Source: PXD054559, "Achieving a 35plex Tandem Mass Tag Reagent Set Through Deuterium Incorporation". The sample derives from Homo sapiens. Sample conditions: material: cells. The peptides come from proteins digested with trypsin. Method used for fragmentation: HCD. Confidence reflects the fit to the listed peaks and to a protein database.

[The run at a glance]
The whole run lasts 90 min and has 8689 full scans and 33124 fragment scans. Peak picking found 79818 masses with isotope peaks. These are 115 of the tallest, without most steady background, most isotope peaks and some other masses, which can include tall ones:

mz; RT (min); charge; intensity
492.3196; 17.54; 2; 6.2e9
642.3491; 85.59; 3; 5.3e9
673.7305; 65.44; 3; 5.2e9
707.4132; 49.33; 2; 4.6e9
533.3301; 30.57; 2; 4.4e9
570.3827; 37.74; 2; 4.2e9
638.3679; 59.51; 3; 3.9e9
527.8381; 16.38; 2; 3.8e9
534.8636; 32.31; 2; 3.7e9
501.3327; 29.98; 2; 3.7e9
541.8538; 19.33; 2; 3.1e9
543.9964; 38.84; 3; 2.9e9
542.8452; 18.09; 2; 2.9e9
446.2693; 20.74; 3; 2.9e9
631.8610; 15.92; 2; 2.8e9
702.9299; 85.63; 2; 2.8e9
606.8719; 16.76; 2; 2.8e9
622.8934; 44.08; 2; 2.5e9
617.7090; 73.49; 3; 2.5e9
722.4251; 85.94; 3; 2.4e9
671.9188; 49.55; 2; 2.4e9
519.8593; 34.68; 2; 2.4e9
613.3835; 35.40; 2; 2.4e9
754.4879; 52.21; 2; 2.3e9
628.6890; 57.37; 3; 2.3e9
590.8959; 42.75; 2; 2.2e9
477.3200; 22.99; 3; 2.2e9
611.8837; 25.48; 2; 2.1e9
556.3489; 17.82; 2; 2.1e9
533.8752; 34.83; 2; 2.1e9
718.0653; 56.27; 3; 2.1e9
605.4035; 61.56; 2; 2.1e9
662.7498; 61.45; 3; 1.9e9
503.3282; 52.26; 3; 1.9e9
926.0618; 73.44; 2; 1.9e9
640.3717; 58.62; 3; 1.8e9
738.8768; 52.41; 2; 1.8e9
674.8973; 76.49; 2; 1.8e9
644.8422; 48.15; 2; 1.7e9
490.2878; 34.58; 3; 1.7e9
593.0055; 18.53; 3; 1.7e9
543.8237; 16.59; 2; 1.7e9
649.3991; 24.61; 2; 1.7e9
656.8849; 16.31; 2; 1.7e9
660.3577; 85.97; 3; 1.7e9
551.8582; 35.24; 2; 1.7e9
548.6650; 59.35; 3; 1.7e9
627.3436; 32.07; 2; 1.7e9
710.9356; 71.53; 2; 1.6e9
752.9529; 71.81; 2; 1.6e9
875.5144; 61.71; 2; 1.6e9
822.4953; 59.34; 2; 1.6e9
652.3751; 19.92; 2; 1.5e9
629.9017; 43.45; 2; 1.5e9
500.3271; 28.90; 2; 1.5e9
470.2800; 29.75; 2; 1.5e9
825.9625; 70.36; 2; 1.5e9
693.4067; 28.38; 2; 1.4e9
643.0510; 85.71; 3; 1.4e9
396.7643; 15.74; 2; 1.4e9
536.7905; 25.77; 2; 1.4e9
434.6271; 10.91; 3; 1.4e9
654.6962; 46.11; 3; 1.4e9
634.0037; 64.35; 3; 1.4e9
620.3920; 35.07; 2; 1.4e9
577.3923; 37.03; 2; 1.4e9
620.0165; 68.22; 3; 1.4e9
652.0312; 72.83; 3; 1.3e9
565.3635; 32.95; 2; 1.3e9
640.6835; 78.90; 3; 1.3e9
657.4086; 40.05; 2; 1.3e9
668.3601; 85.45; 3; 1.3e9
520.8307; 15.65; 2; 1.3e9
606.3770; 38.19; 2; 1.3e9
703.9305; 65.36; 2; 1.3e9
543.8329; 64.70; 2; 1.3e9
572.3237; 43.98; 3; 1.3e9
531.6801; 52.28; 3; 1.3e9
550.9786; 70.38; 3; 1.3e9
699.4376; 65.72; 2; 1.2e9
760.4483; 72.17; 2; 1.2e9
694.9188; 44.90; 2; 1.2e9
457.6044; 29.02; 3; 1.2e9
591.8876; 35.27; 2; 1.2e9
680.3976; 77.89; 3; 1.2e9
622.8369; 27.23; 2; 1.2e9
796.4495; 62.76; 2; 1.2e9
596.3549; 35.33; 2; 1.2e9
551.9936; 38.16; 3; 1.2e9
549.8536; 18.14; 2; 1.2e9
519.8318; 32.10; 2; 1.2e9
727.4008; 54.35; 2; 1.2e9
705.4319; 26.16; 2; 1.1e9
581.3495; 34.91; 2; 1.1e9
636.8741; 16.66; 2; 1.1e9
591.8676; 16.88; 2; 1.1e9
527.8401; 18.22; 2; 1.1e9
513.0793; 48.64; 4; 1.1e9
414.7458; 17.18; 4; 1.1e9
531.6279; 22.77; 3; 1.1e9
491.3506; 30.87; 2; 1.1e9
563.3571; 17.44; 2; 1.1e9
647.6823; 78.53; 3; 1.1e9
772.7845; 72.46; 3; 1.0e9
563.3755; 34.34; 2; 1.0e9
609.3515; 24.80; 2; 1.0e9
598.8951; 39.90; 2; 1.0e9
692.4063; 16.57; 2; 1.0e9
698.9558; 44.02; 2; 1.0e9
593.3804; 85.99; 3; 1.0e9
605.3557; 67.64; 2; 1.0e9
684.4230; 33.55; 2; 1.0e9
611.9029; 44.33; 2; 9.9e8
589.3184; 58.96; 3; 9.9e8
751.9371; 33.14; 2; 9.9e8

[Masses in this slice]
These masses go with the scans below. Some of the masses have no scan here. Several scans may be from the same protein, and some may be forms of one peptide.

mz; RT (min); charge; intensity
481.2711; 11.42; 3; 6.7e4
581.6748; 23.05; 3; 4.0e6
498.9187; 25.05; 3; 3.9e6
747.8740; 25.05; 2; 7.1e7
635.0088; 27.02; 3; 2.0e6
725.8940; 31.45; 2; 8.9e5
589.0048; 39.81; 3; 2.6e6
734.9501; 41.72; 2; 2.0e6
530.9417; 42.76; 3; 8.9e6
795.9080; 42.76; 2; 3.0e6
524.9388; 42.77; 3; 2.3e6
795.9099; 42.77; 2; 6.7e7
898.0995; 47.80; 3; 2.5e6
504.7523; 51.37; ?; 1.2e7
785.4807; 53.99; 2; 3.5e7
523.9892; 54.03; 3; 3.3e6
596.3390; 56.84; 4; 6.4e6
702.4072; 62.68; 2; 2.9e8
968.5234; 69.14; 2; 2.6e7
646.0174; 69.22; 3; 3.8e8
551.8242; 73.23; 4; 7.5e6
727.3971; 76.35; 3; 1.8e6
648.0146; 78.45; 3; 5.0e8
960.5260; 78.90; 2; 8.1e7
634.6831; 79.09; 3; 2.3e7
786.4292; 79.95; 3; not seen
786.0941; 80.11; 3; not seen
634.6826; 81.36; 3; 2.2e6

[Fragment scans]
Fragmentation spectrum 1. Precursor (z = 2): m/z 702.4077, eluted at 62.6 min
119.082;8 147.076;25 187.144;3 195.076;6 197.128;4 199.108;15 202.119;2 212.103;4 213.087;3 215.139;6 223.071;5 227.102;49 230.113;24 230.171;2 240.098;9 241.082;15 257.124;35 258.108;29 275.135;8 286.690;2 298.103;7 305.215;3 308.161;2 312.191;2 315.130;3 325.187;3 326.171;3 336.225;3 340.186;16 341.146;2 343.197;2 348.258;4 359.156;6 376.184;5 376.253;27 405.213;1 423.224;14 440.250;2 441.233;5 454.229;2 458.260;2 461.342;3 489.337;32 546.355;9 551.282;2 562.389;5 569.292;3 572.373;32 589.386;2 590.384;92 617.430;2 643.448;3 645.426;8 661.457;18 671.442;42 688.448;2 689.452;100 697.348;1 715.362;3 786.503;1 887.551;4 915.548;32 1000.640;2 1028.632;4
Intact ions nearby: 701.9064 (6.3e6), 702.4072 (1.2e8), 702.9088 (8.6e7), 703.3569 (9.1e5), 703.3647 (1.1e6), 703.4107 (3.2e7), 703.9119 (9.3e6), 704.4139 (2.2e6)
Matched peaks:
y_1 147.076
y_2 275.135
y_3 376.184
y_6 715.362
b_1 376.253
b_2 489.337
b_3 590.384
b_4 689.452
b_5 786.503
b_6 915.548
b_7 1028.632
y_2-H2O 257.124
y_2-NH3 258.108
y_3-NH3 359.156
y_6-H2O 697.348
b_3-H2O 572.373
b_4-H2O 671.442
a_1 348.258
a_2 461.342
a_3 562.389
a_4 661.457
a_6 887.551
a_7 1000.640
internal LT-CO 187.144
internal VP 197.128
internal PE-CO 199.108
internal TQ-CO 202.119
internal TQ-H2O 212.103
internal LT 215.139
internal PE 227.102
internal TQ 230.113
internal VPE-H2O 308.161
internal LTQ-H2O 325.187
internal VPE 326.171
internal PEL 340.186
internal LTQ 343.197
internal PELT 441.233
internal PELTQ 569.292
intact tag 305.215
Possible peptides:
* [TMTpro]-ALTVPELTQQ - 0.99

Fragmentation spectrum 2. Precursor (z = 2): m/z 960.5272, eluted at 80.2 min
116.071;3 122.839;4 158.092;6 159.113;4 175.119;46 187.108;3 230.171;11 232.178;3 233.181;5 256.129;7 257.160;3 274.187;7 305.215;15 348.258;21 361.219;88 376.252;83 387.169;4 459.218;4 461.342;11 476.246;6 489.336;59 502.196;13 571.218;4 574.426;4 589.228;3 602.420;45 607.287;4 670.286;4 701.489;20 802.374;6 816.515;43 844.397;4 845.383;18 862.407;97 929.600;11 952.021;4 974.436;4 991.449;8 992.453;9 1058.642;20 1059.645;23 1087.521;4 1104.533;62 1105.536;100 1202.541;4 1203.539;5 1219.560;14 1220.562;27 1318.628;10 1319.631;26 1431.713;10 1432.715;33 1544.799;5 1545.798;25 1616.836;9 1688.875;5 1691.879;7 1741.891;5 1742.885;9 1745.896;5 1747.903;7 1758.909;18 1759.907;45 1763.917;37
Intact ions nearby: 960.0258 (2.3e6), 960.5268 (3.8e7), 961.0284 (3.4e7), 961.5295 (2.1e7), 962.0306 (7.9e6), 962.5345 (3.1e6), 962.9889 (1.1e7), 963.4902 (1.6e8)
Matched peaks:
y_1 175.119
y_2 274.187
y_3 361.219
y_4 476.246
y_5 607.287
y_8 862.407
y_9 991.449
y_10 1104.533
y_11 1219.560
y_12 1318.628
y_13 1431.713
y_14 1544.799
b_1 376.252
b_2 489.336
b_3 602.420
b_4 701.489
b_5 816.515
b_6 929.600
b_7 1058.642
y_1-NH3 158.092
y_2-NH3 257.160
y_4-NH3 459.218
y_8-H2O 844.397
y_8-NH3 845.383
y_11-NH3 1202.541
a_1 348.258
a_2 461.342
a_3 574.426
internal SV-CO 159.113
internal SV 187.108
internal PGT 256.129
internal PGTM 387.169
internal PGTMD 502.196
internal PGTMDS 589.228
intact tag 305.215
y_9 isotope 992.453
b_7 isotope 1059.645
y_11-NH3 isotope 1203.539
Possible peptides:
* [TMTpro]-AILVDLEPGTMDSVR - 0.99

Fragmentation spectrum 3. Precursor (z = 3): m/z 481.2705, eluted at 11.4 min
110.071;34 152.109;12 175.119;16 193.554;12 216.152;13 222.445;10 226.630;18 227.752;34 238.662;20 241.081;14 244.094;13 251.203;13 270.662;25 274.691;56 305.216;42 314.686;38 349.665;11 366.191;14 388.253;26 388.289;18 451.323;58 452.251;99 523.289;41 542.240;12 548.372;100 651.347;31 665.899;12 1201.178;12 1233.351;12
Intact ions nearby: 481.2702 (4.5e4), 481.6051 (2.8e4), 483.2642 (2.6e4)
Matched peaks:
y_1 451.323
y_2 548.372
y_2++ 274.691
b_1 452.251
b_2 523.289
b_3 651.347
internal EN 244.094
intact tag 305.216
Possible peptides:
* [TMTpro]-M[Oxidation]AQENPK[TMTpro] - 0.98

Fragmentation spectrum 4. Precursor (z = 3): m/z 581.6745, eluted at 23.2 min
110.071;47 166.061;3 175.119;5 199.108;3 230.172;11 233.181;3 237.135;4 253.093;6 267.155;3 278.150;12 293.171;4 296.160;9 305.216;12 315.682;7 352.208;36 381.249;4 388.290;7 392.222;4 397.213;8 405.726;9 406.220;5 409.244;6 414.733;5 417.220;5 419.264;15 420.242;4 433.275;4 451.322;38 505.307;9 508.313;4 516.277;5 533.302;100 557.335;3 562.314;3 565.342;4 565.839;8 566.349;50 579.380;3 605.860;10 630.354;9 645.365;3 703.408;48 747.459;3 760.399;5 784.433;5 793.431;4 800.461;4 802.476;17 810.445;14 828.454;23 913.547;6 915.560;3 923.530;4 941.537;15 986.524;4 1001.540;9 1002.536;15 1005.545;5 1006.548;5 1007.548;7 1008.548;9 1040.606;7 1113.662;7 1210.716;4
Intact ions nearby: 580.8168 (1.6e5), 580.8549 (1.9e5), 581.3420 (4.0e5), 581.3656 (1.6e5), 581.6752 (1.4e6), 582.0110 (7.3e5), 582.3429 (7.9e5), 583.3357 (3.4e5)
Matched peaks:
y_1 451.322
y_2 566.349
y_3 703.408
y_3++ 352.208
y_4 802.476
y_5 915.560
y_7 1113.662
y_7++ 557.335
y_8 1210.716
y_8++ 605.860
b_2 533.302
b_3 630.354
b_5 828.454
b_6 941.537
b_7 1040.606
b_2-NH3 516.277
b_5-H2O 810.445
b_6-H2O 923.530
a_2 505.307
a_5 800.461
a_6 913.547
internal PT 199.108
internal VH 237.135
internal HD 253.093
internal PPT-H2O 278.150
internal PPT 296.160
internal PPTI 409.244
internal PPTIV 508.313
immonium H 110.071
intact tag 305.216
Possible peptides:
* [TMTpro]-NNPPTIVHDK[TMTpro] - 0.99

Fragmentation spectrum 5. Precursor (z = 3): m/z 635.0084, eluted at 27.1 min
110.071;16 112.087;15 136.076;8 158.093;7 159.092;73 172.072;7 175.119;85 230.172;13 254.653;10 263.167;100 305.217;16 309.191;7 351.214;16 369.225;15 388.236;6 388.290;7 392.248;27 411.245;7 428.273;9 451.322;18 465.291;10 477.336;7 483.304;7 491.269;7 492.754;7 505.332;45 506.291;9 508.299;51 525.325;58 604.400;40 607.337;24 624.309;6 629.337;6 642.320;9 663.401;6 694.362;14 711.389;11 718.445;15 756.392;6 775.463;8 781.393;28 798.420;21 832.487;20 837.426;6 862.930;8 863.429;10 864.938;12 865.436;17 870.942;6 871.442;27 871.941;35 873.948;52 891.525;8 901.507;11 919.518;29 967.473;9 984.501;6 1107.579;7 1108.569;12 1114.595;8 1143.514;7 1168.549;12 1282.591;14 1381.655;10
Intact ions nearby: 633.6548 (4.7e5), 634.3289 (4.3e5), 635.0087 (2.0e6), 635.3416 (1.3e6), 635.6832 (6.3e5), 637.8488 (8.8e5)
Matched peaks:
y_1 175.119
y_3 428.273
y_4 525.325
y_4++ 263.167
y_6 711.389
y_7 798.420
y_8 984.501
y_8++ 492.754
y_14++ 756.392
b_1 392.248
b_2 505.332
b_3 604.400
b_4 718.445
b_5 775.463
b_6 832.487
b_7 919.518
y_1-NH3 158.093
y_3-NH3 411.245
y_4-NH3 508.299
y_4-NH3++ 254.653
y_6-NH3 694.362
y_7-NH3 781.393
y_8-NH3 967.473
y_11-NH3 1168.549
y_12-NH3 1282.591
y_13-NH3 1381.655
b_7-H2O 901.507
a_2 477.336
a_7 891.525
precursor-NH3+++ 629.337
internal NG 172.072
internal PPR 351.214
immonium R-NH3 112.087
immonium W 159.092
intact tag 305.217
Possible peptides:
* [TMTpro]-SIVNGGSWSGEPPRR - 0.99

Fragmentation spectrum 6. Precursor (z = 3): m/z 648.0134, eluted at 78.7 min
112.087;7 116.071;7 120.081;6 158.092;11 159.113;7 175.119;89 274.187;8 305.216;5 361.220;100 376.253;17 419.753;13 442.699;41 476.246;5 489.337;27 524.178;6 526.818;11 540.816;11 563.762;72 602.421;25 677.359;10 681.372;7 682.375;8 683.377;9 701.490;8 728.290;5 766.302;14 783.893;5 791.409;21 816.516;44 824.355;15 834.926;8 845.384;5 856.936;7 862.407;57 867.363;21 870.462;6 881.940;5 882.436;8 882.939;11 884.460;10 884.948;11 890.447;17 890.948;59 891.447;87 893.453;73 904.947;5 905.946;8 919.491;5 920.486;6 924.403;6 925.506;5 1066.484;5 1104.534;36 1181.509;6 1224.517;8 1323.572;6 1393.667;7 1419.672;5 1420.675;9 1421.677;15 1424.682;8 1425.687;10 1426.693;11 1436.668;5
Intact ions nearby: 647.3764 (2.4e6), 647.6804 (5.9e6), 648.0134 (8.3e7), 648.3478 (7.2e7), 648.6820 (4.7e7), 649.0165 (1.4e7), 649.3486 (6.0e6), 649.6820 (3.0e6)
Against scan 2, the neutral mass is about 21.98 Da heavier. Recurring here: that scan's b_3, b_4, y_1, y_2, y_3, y_4, y_8 and y_10.
Matched peaks:
y_1 175.119
y_2 274.187
y_3 361.220
y_4 476.246
y_8 862.407
y_10 1104.534
y_14++ 783.893
b_1 376.253
b_2 489.337
b_3 602.421
b_4 701.490
y_1-NH3 158.092
y_8-NH3 845.384
y_11-NH3 1224.517
y_13-NH3 1436.668
immonium R-NH3 112.087
intact tag 305.216
Possible peptides:
* [TMTpro]-AILVDLEPGTMDSVR, carrying a sodium ion in place of a proton (+21.982 Da) at an undetermined site - 0.90

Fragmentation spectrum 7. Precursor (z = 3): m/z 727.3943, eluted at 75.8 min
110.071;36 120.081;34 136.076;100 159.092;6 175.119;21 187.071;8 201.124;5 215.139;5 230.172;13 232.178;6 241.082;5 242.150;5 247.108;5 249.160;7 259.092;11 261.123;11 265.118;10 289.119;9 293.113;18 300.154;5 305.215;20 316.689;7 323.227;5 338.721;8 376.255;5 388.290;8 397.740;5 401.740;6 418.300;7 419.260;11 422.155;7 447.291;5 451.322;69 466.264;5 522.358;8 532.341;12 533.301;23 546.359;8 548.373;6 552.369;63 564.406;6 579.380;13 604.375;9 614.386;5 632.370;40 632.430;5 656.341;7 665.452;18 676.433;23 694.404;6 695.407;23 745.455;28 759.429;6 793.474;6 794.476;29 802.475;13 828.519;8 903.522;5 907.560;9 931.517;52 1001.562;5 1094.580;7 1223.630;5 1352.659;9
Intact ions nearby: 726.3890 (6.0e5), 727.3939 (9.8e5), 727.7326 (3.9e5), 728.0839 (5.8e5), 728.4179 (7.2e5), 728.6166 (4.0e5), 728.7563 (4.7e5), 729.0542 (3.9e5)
Matched peaks:
y_1 451.322
y_2 552.369
y_3 665.452
y_4 828.519
b_1 419.260
b_2 533.301
b_3 632.370
b_4 745.455
b_5 802.475
b_6 931.517
b_7 1094.580
b_8 1223.630
b_9 1352.659
a_3 604.375
a_6 903.522
internal GE 187.071
internal IT 215.139
internal EE-H2O 241.082
internal EE 259.092
internal EY-CO 265.118
internal EY 293.113
internal LGE 300.154
internal EYE 422.155
immonium Y 136.076
intact tag 305.215
Possible peptides:
* [TMTpro]-NNVLGEYEEYITK[TMTpro] - 0.99

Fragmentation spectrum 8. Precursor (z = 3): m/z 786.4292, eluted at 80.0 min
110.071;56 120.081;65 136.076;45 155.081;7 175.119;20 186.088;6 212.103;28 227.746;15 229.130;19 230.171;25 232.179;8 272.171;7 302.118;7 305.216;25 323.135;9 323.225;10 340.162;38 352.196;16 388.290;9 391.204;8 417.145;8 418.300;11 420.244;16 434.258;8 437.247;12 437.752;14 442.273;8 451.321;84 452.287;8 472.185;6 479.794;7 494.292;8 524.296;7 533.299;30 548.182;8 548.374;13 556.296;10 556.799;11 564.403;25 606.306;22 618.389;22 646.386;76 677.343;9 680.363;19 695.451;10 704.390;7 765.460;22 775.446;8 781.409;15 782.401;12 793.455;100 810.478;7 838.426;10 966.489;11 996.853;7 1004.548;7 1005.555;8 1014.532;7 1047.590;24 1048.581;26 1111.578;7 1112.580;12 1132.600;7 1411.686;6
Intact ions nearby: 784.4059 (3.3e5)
Matched peaks:
y_1 451.321
y_2 564.403
y_3 695.451
y_4 810.478
y_6 1014.532
y_7 1111.578
y_7++ 556.296
y_11++ 782.401
b_3 533.299
b_4 646.386
b_5 793.455
b_7 1004.548
b_8 1132.600
y_7-CH4SO 1047.590
y_7-CH4SO++ 524.296
b_5-H2O 775.446
a_4 618.389
a_5 765.460
internal PGM[Oxidation] 302.118
internal PNQ 340.162
internal PGM[Oxidation]D 417.145
internal PGM[Oxidation]DM 548.182
immonium F 120.081
intact tag 305.216
y_7++ isotope 556.799
b_7 isotope 1005.555
y_7 isotope 1112.580
Possible peptides:
* [TMTpro]-GGNLFPNQLPGM[Oxidation]DMIK[TMTpro] picked at isotope +1 - 0.98

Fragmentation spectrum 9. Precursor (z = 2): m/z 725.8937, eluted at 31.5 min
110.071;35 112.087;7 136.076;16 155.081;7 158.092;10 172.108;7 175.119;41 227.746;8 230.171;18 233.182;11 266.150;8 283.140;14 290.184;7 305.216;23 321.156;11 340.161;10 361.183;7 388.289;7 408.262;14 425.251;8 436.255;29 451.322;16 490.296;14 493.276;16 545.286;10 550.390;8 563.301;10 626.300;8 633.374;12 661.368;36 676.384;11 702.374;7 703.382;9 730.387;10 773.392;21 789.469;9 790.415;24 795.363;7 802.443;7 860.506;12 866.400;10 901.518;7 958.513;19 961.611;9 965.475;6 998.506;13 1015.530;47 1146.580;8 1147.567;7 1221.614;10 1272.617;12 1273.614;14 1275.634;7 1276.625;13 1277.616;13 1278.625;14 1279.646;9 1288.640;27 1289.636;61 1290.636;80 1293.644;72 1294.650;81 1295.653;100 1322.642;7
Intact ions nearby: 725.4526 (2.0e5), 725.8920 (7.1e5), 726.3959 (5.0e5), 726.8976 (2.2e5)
Matched peaks:
y_1 175.119
y_7 790.415
y_9 958.513
y_10 1015.530
b_1 436.255
b_2 493.276
b_4 661.368
y_1-NH3 158.092
y_2-NH3 321.156
y_7-NH3 773.392
y_10-NH3 998.506
a_1 408.262
a_4 633.374
internal PAP 266.150
internal PGQ 283.140
internal PGQG 340.161
immonium R-NH3 112.087
immonium Y 136.076
intact tag 305.216
Possible peptides:
* [TMTpro]-MGPAPGQGLYR - 0.90

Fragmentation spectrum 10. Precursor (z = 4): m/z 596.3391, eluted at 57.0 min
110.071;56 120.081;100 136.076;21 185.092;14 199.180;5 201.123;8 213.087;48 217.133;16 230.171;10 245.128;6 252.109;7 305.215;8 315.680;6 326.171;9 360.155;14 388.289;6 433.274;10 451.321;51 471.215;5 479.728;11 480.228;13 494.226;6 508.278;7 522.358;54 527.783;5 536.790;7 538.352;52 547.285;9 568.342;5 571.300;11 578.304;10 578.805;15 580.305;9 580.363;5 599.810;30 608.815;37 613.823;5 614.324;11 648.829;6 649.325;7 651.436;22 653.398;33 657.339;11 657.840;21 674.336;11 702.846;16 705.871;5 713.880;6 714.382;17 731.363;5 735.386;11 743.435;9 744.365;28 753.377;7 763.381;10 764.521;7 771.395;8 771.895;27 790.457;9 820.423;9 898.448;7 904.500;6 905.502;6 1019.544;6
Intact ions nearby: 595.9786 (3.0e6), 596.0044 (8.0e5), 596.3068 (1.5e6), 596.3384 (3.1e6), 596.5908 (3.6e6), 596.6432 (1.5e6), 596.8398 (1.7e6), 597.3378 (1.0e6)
Matched peaks:
y_1 451.321
y_2 538.352
y_3 651.436
y_4 764.521
b_3++ 315.680
b_4 743.435
b_8++ 508.278
b_9++ 536.790
b_10++ 580.305
b_11++ 608.815
b_12++ 674.336
b_13++ 702.846
b_14++ 753.377
b_9-H2O++ 527.783
b_10-H2O++ 571.300
b_11-H2O++ 599.810
b_14-H2O++ 744.365
immonium H 110.071
intact tag 305.215
Possible peptides:
* [TMTpro]-THSLGGGTGSGMGTLLISK[TMTpro] - 0.65
* [TMTpro]-THSLGGGTGSGMGTLLLSK[TMTpro] - 0.35
Leucine and isoleucine cannot be told apart here.

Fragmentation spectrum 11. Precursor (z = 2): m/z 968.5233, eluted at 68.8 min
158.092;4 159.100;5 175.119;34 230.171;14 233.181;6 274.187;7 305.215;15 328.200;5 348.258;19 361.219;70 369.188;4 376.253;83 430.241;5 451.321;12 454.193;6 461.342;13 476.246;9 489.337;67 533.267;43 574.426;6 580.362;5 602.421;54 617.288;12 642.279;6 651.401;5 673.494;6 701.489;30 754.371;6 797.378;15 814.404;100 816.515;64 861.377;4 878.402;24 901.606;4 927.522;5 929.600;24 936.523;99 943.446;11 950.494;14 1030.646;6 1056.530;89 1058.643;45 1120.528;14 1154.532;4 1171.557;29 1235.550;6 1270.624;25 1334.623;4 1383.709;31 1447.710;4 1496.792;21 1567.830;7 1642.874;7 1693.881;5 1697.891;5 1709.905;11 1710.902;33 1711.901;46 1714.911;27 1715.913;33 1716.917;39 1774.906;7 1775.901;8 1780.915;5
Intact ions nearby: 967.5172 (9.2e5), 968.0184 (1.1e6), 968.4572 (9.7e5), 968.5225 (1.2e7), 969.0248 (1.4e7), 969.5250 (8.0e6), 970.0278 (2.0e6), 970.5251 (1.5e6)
Against scan 2, the neutral mass is about 15.99 Da heavier. The peaks in common include that scan's b_4, b_5, b_6, b_7, y_1, y_2, y_3 and y_4. Shifted by that mass: that scan's y_8 to 878.402, y_10 to 1120.528, y_11 to 1235.550, y_12 to 1334.623, y_13 to 1447.710.
Matched peaks:
y_1 175.119
y_2 274.187
y_3 361.219
y_4 476.246
y_8 878.402
y_10 1120.528
y_11 1235.550
y_12 1334.623
y_13 1447.710
b_1 376.253
b_2 489.337
b_3 602.421
b_4 701.489
b_5 816.515
b_6 929.600
b_7 1058.643
y_1-NH3 158.092
y_8-CH4SO 814.404
y_8-NH3 861.377
y_9-CH4SO 943.446
y_10-CH4SO 1056.530
y_11-CH4SO 1171.557
y_12-CH4SO 1270.624
y_13-CH4SO 1383.709
y_14-CH4SO 1496.792
a_1 348.258
a_2 461.342
a_3 574.426
a_4 673.494
a_6 901.606
a_7 1030.646
precursor-CH4SO++ 936.523
intact tag 305.215
Possible peptides:
* [TMTpro]-AILVDLEPGTM[Oxidation]DSVR - 0.98

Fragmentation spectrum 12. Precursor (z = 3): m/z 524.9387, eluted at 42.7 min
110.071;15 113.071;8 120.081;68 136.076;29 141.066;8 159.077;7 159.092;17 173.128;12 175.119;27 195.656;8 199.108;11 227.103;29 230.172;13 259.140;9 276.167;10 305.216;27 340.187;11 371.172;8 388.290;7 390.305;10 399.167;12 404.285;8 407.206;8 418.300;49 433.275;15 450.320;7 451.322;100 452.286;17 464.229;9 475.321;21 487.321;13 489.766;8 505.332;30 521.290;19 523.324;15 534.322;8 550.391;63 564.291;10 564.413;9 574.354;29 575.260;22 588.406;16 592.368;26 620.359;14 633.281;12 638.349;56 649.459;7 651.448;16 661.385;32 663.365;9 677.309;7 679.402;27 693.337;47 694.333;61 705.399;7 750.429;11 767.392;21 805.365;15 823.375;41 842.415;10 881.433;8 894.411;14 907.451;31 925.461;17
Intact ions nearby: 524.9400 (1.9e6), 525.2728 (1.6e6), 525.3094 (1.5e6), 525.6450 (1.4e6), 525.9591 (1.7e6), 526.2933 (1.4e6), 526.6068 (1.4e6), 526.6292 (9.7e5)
Matched peaks:
y_1 175.119
y_2 276.167
y_3 407.206
y_4 464.229
y_6 694.333
y_7 823.375
y_8 894.411
b_1 418.300
b_2 505.332
b_3 592.368
b_4 679.402
b_5 750.429
y_2-NH3 259.140
y_6-NH3 677.309
y_7-H2O 805.365
b_2-H2O 487.321
b_3-H2O 574.354
b_4-H2O 661.385
a_1 390.305
immonium F 120.081
intact tag 305.216
Possible peptides:
* [TMTpro]-LSSSAEFT[Dehydrated]GMTR - 0.90

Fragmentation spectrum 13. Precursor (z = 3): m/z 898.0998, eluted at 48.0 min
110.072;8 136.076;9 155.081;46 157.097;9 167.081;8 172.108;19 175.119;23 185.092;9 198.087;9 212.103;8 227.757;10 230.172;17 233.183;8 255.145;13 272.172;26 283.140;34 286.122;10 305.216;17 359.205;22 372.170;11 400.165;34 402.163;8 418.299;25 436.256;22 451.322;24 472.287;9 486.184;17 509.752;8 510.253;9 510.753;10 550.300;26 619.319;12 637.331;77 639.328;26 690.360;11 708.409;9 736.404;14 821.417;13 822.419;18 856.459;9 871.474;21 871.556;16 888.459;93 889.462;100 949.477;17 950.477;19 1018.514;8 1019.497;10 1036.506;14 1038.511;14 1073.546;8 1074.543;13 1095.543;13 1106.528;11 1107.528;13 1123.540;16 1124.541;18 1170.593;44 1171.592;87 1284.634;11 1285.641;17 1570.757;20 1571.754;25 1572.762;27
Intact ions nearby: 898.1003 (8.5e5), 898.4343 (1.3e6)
Matched peaks:
y_1 175.119
y_2 272.172
y_3 359.205
y_4 472.287
y_6 690.360
y_8 888.459
y_10 1073.546
y_11 1170.593
y_12 1284.634
b_1 436.256
b_2 550.300
b_3 637.331
b_5 821.417
b_6 949.477
b_7 1036.506
b_8 1123.540
y_2-NH3 255.145
b_3-H2O 619.319
a_8 1095.543
internal PGQ 283.140
internal PGM 286.122
internal PGMN 400.165
intact tag 305.216
y_8 isotope 889.462
b_6 isotope 950.477
b_8 isotope 1124.541
Possible peptides:
* [TMTpro]-MNSPSQSSPGMNPGQPTSMLSPR - 0.99

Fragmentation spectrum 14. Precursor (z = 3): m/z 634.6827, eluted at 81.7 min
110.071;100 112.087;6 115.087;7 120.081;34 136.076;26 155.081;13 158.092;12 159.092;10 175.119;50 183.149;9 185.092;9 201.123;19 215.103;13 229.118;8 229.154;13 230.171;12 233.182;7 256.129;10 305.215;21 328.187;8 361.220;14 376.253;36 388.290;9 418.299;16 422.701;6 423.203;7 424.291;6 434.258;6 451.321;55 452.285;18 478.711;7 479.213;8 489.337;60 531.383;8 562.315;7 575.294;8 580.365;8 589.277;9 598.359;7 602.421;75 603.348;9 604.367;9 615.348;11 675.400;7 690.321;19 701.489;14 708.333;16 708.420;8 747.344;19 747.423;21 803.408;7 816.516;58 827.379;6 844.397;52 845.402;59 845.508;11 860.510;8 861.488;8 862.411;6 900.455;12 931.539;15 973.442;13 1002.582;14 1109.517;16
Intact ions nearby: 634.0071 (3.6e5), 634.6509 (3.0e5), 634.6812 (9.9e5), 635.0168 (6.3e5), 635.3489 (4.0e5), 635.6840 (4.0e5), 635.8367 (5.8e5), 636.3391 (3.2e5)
Matched peaks: none made
Possible peptides: no reliable match

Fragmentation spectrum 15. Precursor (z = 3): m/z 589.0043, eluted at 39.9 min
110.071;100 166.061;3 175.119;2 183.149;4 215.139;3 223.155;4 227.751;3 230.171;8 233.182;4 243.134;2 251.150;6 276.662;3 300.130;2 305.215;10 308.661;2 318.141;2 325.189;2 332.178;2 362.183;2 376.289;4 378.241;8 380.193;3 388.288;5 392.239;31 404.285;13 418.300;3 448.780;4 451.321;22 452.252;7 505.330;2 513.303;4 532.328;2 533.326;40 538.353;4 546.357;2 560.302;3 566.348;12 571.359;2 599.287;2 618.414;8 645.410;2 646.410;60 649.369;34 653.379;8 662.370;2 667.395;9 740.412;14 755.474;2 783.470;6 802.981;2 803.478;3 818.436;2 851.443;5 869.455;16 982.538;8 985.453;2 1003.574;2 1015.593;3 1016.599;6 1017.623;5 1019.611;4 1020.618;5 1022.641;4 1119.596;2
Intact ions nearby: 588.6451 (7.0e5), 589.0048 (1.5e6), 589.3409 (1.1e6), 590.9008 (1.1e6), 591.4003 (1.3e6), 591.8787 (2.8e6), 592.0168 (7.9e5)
Matched peaks:
y_1 451.321
y_2 566.348
y_3 653.379
y_4 740.412
y_5 869.455
y_6 982.538
y_7 1119.596
y_7++ 560.302
b_1 404.285
b_2 533.326
b_3 646.410
b_4 783.470
b_4++ 392.239
b_5++ 448.780
b_6++ 513.303
y_5-H2O 851.443
a_1 376.289
a_2 505.330
a_3 618.414
a_4 755.474
internal EI-CO 215.139
internal IH-CO 223.155
internal EI 243.134
internal IH 251.150
internal EIH-H2O 362.183
internal EIH 380.193
immonium H 110.071
intact tag 305.215
Possible peptides:
* [TMTpro]-VEIHLESSDK[TMTpro] - 0.99

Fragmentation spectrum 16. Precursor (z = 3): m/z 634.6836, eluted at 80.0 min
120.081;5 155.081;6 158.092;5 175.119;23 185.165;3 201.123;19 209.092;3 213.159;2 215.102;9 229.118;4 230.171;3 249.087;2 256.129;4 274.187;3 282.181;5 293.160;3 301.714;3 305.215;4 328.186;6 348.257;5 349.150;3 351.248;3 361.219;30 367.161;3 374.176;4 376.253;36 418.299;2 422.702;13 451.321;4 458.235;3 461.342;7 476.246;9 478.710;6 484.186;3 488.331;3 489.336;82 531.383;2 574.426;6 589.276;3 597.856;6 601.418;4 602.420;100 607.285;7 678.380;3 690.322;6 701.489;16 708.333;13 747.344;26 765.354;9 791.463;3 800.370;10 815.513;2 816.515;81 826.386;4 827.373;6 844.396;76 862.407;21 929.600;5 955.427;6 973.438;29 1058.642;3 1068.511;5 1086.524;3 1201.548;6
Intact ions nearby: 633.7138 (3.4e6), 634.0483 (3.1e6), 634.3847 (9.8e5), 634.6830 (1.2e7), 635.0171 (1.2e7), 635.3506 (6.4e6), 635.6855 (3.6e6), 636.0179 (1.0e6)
Matched peaks: none made
Possible peptides: none found

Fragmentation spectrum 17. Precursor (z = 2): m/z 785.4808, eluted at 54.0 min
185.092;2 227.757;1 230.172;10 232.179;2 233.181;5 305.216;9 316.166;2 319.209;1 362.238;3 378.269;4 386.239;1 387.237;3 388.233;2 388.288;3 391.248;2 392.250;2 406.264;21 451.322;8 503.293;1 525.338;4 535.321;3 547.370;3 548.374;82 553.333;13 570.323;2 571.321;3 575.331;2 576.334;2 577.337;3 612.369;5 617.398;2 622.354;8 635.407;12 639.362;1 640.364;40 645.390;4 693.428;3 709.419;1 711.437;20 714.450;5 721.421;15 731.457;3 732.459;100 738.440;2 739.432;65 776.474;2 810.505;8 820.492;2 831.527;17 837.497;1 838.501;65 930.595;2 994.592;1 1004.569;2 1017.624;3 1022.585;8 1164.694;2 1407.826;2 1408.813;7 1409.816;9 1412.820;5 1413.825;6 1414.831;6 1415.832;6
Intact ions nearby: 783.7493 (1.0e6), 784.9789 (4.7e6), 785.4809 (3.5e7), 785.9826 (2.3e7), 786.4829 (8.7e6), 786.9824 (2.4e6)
Matched peaks:
y_1 451.322
y_2 548.374
y_3 635.407
y_4 732.459
y_5 831.527
y_6 930.595
y_7 1017.624
y_8 1164.694
b_1 406.264
b_2 553.333
b_3 640.364
b_4 739.432
b_5 838.501
b_7 1022.585
y_3-H2O 617.398
y_4-H2O 714.450
b_2-H2O 535.321
b_3-H2O 622.354
b_4-H2O 721.421
b_5-H2O 820.492
b_7-H2O 1004.569
a_1 378.269
a_2 525.338
a_3 612.369
a_4 711.437
a_5 810.505
a_7 994.592
precursor-H2O++ 776.474
internal PS 185.092
intact tag 305.216
Possible peptides:
* [TMTpro]-TFSVVPSPK[TMTpro] - 0.99

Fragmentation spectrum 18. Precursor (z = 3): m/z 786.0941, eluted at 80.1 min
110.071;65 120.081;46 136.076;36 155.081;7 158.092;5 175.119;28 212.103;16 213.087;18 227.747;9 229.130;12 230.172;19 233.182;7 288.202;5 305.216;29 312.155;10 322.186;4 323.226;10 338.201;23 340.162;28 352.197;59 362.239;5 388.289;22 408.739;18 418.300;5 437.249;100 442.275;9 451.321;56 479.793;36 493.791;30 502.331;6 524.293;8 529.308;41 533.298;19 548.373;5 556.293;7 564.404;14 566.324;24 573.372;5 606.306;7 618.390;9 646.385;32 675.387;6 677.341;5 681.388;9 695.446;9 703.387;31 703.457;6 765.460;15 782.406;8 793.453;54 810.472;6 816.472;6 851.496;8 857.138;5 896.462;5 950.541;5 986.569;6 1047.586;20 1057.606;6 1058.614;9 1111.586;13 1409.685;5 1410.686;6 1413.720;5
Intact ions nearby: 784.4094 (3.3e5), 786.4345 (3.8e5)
Matched peaks:
y_1 451.321
y_2 564.404
y_3 695.446
y_4 810.472
y_7 1111.586
y_7++ 556.293
y_11++ 782.406
b_1 362.239
b_3 533.298
b_4 646.385
b_5 793.453
y_7-CH4SO 1047.586
y_7-CH4SO++ 524.293
a_4 618.390
a_5 765.460
internal PNQ 340.162
immonium F 120.081
intact tag 305.216
Possible peptides:
* [TMTpro]-GGNLFPNQLPGM[Oxidation]DMIK[TMTpro] - 0.99

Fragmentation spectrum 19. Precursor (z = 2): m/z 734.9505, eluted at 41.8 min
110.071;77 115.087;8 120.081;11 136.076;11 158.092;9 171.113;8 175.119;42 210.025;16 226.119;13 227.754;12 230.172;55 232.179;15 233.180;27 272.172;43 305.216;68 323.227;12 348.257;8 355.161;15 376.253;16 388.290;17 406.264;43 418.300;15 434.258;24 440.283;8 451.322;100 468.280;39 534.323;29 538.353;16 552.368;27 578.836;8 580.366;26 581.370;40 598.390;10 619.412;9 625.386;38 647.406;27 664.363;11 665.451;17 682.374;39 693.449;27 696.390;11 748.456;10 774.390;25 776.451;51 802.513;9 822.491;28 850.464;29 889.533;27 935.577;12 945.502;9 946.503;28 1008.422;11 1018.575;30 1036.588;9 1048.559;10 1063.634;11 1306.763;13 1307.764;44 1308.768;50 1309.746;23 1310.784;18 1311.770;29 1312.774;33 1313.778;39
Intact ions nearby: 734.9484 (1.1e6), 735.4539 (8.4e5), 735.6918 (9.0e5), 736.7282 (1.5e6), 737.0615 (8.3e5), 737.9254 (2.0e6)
Matched peaks:
y_1 451.322
y_2 580.366
y_3 693.449
y_4 822.491
y_5 935.577
y_6 1063.634
b_1 406.264
b_2 534.323
b_3 647.406
b_4 776.451
b_5 889.533
b_6 1018.575
a_3 619.412
a_4 748.456
intact tag 305.216
Possible peptides:
* [TMTpro]-TQLELEK[TMTpro] - 0.98

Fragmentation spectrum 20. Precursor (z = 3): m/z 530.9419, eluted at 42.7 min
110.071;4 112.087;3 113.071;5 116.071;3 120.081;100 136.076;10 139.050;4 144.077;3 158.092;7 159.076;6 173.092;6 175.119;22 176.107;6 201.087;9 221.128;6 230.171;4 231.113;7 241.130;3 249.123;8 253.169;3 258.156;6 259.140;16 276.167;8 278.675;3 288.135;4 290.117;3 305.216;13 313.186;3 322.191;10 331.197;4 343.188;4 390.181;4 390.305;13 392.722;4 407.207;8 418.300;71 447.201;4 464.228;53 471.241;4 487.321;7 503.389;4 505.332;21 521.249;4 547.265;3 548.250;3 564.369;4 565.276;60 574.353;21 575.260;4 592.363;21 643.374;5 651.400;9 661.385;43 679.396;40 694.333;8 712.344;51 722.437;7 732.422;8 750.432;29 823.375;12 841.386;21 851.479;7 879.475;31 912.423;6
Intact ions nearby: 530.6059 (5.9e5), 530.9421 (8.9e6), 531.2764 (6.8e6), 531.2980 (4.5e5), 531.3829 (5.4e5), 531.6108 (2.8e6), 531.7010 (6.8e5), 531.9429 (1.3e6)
Against scan 12, this peptide measures about 18.01 Da heavier. The peaks in common include scan 12's b_2, b_3, b_4, b_5, y_1, y_2, y_3 and y_4. Shifted by that mass: scan 12's y_6 to 712.344, y_7 to 841.386, y_8 to 912.423.
Matched peaks:
y_1 175.119
y_2 276.167
y_3 407.207
y_4 464.228
y_5 565.276
y_6 712.344
y_7 841.386
y_8 912.423
b_1 418.300
b_2 505.332
b_3 592.363
b_4 679.396
b_5 750.432
b_6 879.475
y_1-NH3 158.092
y_2-H2O 258.156
y_2-NH3 259.140
y_3-NH3 390.181
y_4-NH3 447.201
y_5-H2O 547.265
y_5-NH3 548.250
y_6-H2O 694.333
y_7-H2O 823.375
b_2-H2O 487.321
b_3-H2O 574.353
b_4-H2O 661.385
b_5-H2O 732.422
a_1 390.305
a_3 564.369
a_4 651.400
a_5 722.437
a_6 851.479
internal SA 159.076
internal AE-CO 173.092
internal AE 201.087
internal FT-CO 221.128
internal FT-H2O 231.113
internal FT 249.123
internal TGM 290.117
immonium R-NH3 112.087
immonium F 120.081
intact tag 305.216
Possible peptides:
* [TMTpro]-LSSSAEFTGMTR - 0.99

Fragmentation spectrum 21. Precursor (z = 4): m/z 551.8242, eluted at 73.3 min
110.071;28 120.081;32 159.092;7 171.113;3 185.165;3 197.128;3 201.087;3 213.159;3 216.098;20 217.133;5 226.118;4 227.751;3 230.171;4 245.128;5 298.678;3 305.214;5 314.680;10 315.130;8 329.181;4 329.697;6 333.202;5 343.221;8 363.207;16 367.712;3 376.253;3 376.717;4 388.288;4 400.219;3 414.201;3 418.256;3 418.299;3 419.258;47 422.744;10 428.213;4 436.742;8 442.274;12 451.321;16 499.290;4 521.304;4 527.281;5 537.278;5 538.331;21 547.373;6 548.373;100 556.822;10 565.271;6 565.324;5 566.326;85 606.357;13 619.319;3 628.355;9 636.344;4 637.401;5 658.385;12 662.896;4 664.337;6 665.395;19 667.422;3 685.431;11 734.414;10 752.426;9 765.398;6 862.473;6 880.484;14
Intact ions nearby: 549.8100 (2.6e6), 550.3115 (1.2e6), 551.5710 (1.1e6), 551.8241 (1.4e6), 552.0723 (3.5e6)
Matched peaks:
y_1 451.321
y_2 548.373
y_3 685.431
y_3++ 343.221
y_6++ 521.304
y_7++ 556.822
y_8++ 606.357
y_9++ 662.896
b_1 419.258
b_2 566.326
b_3 665.395
b_4 752.426
b_5 880.484
y_3-H2O 667.422
b_4-H2O 734.414
b_5-H2O 862.473
a_2 538.331
a_3 637.401
internal VA 171.113
internal IV-CO 185.165
internal AE 201.087
internal IV 213.159
internal SQ 216.098
internal AEN 315.130
internal SQI 329.181
internal VAEN 414.201
internal AENL 428.213
immonium H 110.071
immonium F 120.081
intact tag 305.214
Possible peptides:
* [TMTpro]-NFVSQIVAENLHPK[TMTpro] - 0.99

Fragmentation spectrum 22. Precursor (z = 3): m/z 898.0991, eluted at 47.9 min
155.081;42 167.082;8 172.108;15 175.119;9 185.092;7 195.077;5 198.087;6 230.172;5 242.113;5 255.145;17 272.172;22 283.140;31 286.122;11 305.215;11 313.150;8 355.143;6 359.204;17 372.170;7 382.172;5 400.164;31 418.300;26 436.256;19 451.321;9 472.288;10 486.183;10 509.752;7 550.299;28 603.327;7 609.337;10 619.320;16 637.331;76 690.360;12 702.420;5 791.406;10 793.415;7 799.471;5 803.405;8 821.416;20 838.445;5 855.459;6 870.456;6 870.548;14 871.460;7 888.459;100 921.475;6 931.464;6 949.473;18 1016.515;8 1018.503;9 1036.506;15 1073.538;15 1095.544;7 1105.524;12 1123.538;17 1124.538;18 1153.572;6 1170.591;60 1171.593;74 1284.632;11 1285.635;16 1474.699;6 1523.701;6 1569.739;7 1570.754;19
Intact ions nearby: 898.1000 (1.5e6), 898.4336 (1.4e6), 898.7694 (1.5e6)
Same precursor as scan 13 and at about the same time. Shared peaks include that scan's y_2, y_3, y_4, y_6, y_8, y_10, y_11 and y_12.
Matched peaks:
y_1 175.119
y_2 272.172
y_3 359.204
y_4 472.288
y_5 603.327
y_6 690.360
y_7 791.406
y_8 888.459
y_9 1016.515
y_10 1073.538
y_11 1170.591
y_12 1284.632
y_15 1569.739
b_1 436.256
b_2 550.299
b_3 637.331
b_5 821.416
b_6 949.473
b_7 1036.506
b_8 1123.538
y_2-NH3 255.145
y_8-H2O 870.456
y_11-NH3 1153.572
b_3-H2O 619.320
b_5-H2O 803.405
b_6-H2O 931.464
b_7-H2O 1018.503
b_8-H2O 1105.524
a_3 609.337
a_5 793.415
a_6 921.475
a_8 1095.544
internal PG 155.081
internal SP-H2O 167.082
internal SP 185.092
internal SPG 242.113
internal PGQ 283.140
internal PGM 286.122
internal PSQ 313.150
internal PGMN 400.164
intact tag 305.215
y_8-H2O isotope 871.460
b_8 isotope 1124.538
y_11 isotope 1171.593
y_12 isotope 1285.635
Possible peptides:
* [TMTpro]-MNSPSQSSPGMNPGQPTSMLSPR - 0.99

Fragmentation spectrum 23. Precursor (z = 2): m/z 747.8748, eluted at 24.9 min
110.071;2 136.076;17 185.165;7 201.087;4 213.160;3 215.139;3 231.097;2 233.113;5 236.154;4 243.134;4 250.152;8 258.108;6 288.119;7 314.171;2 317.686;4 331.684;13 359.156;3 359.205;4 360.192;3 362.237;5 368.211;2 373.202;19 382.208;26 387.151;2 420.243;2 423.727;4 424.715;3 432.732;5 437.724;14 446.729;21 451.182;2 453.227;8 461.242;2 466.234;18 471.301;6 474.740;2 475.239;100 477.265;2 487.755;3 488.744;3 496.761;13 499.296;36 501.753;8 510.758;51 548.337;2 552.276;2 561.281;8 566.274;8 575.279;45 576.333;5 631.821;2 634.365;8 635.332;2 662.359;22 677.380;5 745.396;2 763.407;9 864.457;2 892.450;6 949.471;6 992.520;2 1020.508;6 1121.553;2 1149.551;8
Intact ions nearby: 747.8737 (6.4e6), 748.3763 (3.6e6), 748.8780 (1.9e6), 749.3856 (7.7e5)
Matched peaks:
y_2 233.113
y_4 475.239
b_1 362.237
b_2 499.296
b_3 662.359
b_4 763.407
b_5 892.450
b_5++ 446.729
b_6 949.471
b_7 1020.508
b_7++ 510.758
b_8 1149.551
b_8++ 575.279
b_9++ 631.821
b_4-H2O 745.396
b_5-H2O++ 437.724
b_6-H2O++ 466.234
b_7-H2O++ 501.753
b_8-H2O++ 566.274
a_2 471.301
a_3 634.365
a_5 864.457
a_7 992.520
a_8 1121.553
internal LV-CO 185.165
internal AE 201.087
internal LV 213.160
internal EL-CO 215.139
internal TE 231.097
internal EL 243.134
internal EGA 258.108
internal TEG 288.119
internal AEL 314.171
internal TEGA 359.156
internal EGAE 387.151
internal YTEG 451.182
immonium H 110.071
immonium Y 136.076
Possible peptides:
* [TMTpro]-GHYTEGAELVD - 0.99

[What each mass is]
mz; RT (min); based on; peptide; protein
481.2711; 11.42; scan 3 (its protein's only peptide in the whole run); [TMTpro]-M[Oxidation]AQENPK[TMTpro]; SOX14 (or a close relative) (rests on one peptide)
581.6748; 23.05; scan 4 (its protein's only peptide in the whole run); [TMTpro]-NNPPTIVHDK[TMTpro]; TOM1 (rests on one peptide)
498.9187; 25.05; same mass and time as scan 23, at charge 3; [TMTpro]-GHYTEGAELVD; TUBB (or a close relative)
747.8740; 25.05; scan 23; [TMTpro]-GHYTEGAELVD; TUBB (or a close relative)
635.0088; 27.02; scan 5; [TMTpro]-SIVNGGSWSGEPPRR; NCOA2
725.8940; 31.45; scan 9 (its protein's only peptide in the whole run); [TMTpro]-MGPAPGQGLYR; SMARCD1 (rests on one peptide)
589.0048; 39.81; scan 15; [TMTpro]-VEIHLESSDK[TMTpro]; ZCCHC14
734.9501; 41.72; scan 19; [TMTpro]-TQLELEK[TMTpro]; ZCCHC14
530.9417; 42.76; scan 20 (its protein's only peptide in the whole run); [TMTpro]-LSSSAEFTGMTR; LARS2 (rests on one peptide)
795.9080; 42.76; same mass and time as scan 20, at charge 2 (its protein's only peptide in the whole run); [TMTpro]-LSSSAEFTGMTR; LARS2 (rests on one peptide)
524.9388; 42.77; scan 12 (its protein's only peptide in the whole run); [TMTpro]-LSSSAEFT[Dehydrated]GMTR; LARS2 (rests on one peptide)
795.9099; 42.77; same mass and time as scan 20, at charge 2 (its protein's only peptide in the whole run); [TMTpro]-LSSSAEFTGMTR; LARS2 (rests on one peptide)
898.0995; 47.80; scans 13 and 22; [TMTpro]-MNSPSQSSPGMNPGQPTSMLSPR; NCOA2
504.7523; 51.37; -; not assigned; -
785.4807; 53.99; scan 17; [TMTpro]-TFSVVPSPK[TMTpro]; TUBB (or a close relative)
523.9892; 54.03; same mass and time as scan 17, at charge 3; [TMTpro]-TFSVVPSPK[TMTpro]; TUBB (or a close relative)
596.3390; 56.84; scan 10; [TMTpro]-THSLGGGTGSGMGTLLISK[TMTpro] (I or L uncertain); TUBB (or a close relative)
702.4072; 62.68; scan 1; [TMTpro]-ALTVPELTQQ; TUBB (or a close relative)
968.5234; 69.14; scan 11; [TMTpro]-AILVDLEPGTM[Oxidation]DSVR; TUBB (or a close relative)
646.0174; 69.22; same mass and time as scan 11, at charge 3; [TMTpro]-AILVDLEPGTM[Oxidation]DSVR; TUBB (or a close relative)
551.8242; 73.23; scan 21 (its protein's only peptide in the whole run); [TMTpro]-NFVSQIVAENLHPK[TMTpro]; TOR1B (rests on one peptide)
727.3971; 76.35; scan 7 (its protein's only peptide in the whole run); [TMTpro]-NNVLGEYEEYITK[TMTpro]; OAT (rests on one peptide)
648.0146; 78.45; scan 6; [TMTpro]-AILVDLEPGTMDSVR with a sodium ion in place of a proton (+21.982 Da); the site is not settled; TUBB (or a close relative)
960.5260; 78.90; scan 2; [TMTpro]-AILVDLEPGTMDSVR; TUBB (or a close relative)
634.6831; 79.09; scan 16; not assigned; -
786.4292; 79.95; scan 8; [TMTpro]-GGNLFPNQLPGM[Oxidation]DMIK[TMTpro] picked at isotope +1; NCOA2
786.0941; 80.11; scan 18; [TMTpro]-GGNLFPNQLPGM[Oxidation]DMIK[TMTpro]; NCOA2
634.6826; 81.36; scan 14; not assigned; -

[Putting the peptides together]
- Scans 1, 2, 6, 10, 11, 17 and 23: 5 peptides of Tubulin beta chain (TUBB, P07437). These scans cover residues 63-77, 104-114, 136-154, 166-174 and 283-292 of its 444 residues. Each could also come from a close relative.
- Scans 5, 8, 13, 18 and 22: 3 peptides of Nuclear receptor coactivator 2 (NCOA2, Q15596). These scans cover residues 179-193, 467-489 and 1439-1454 of its 1464 residues.
- Scans 15 and 19: 2 peptides of Zinc finger CCHC domain-containing protein 14 (ZCCHC14, Q8WYQ9). These scans cover residues 349-355 and 446-455 of its 949 residues.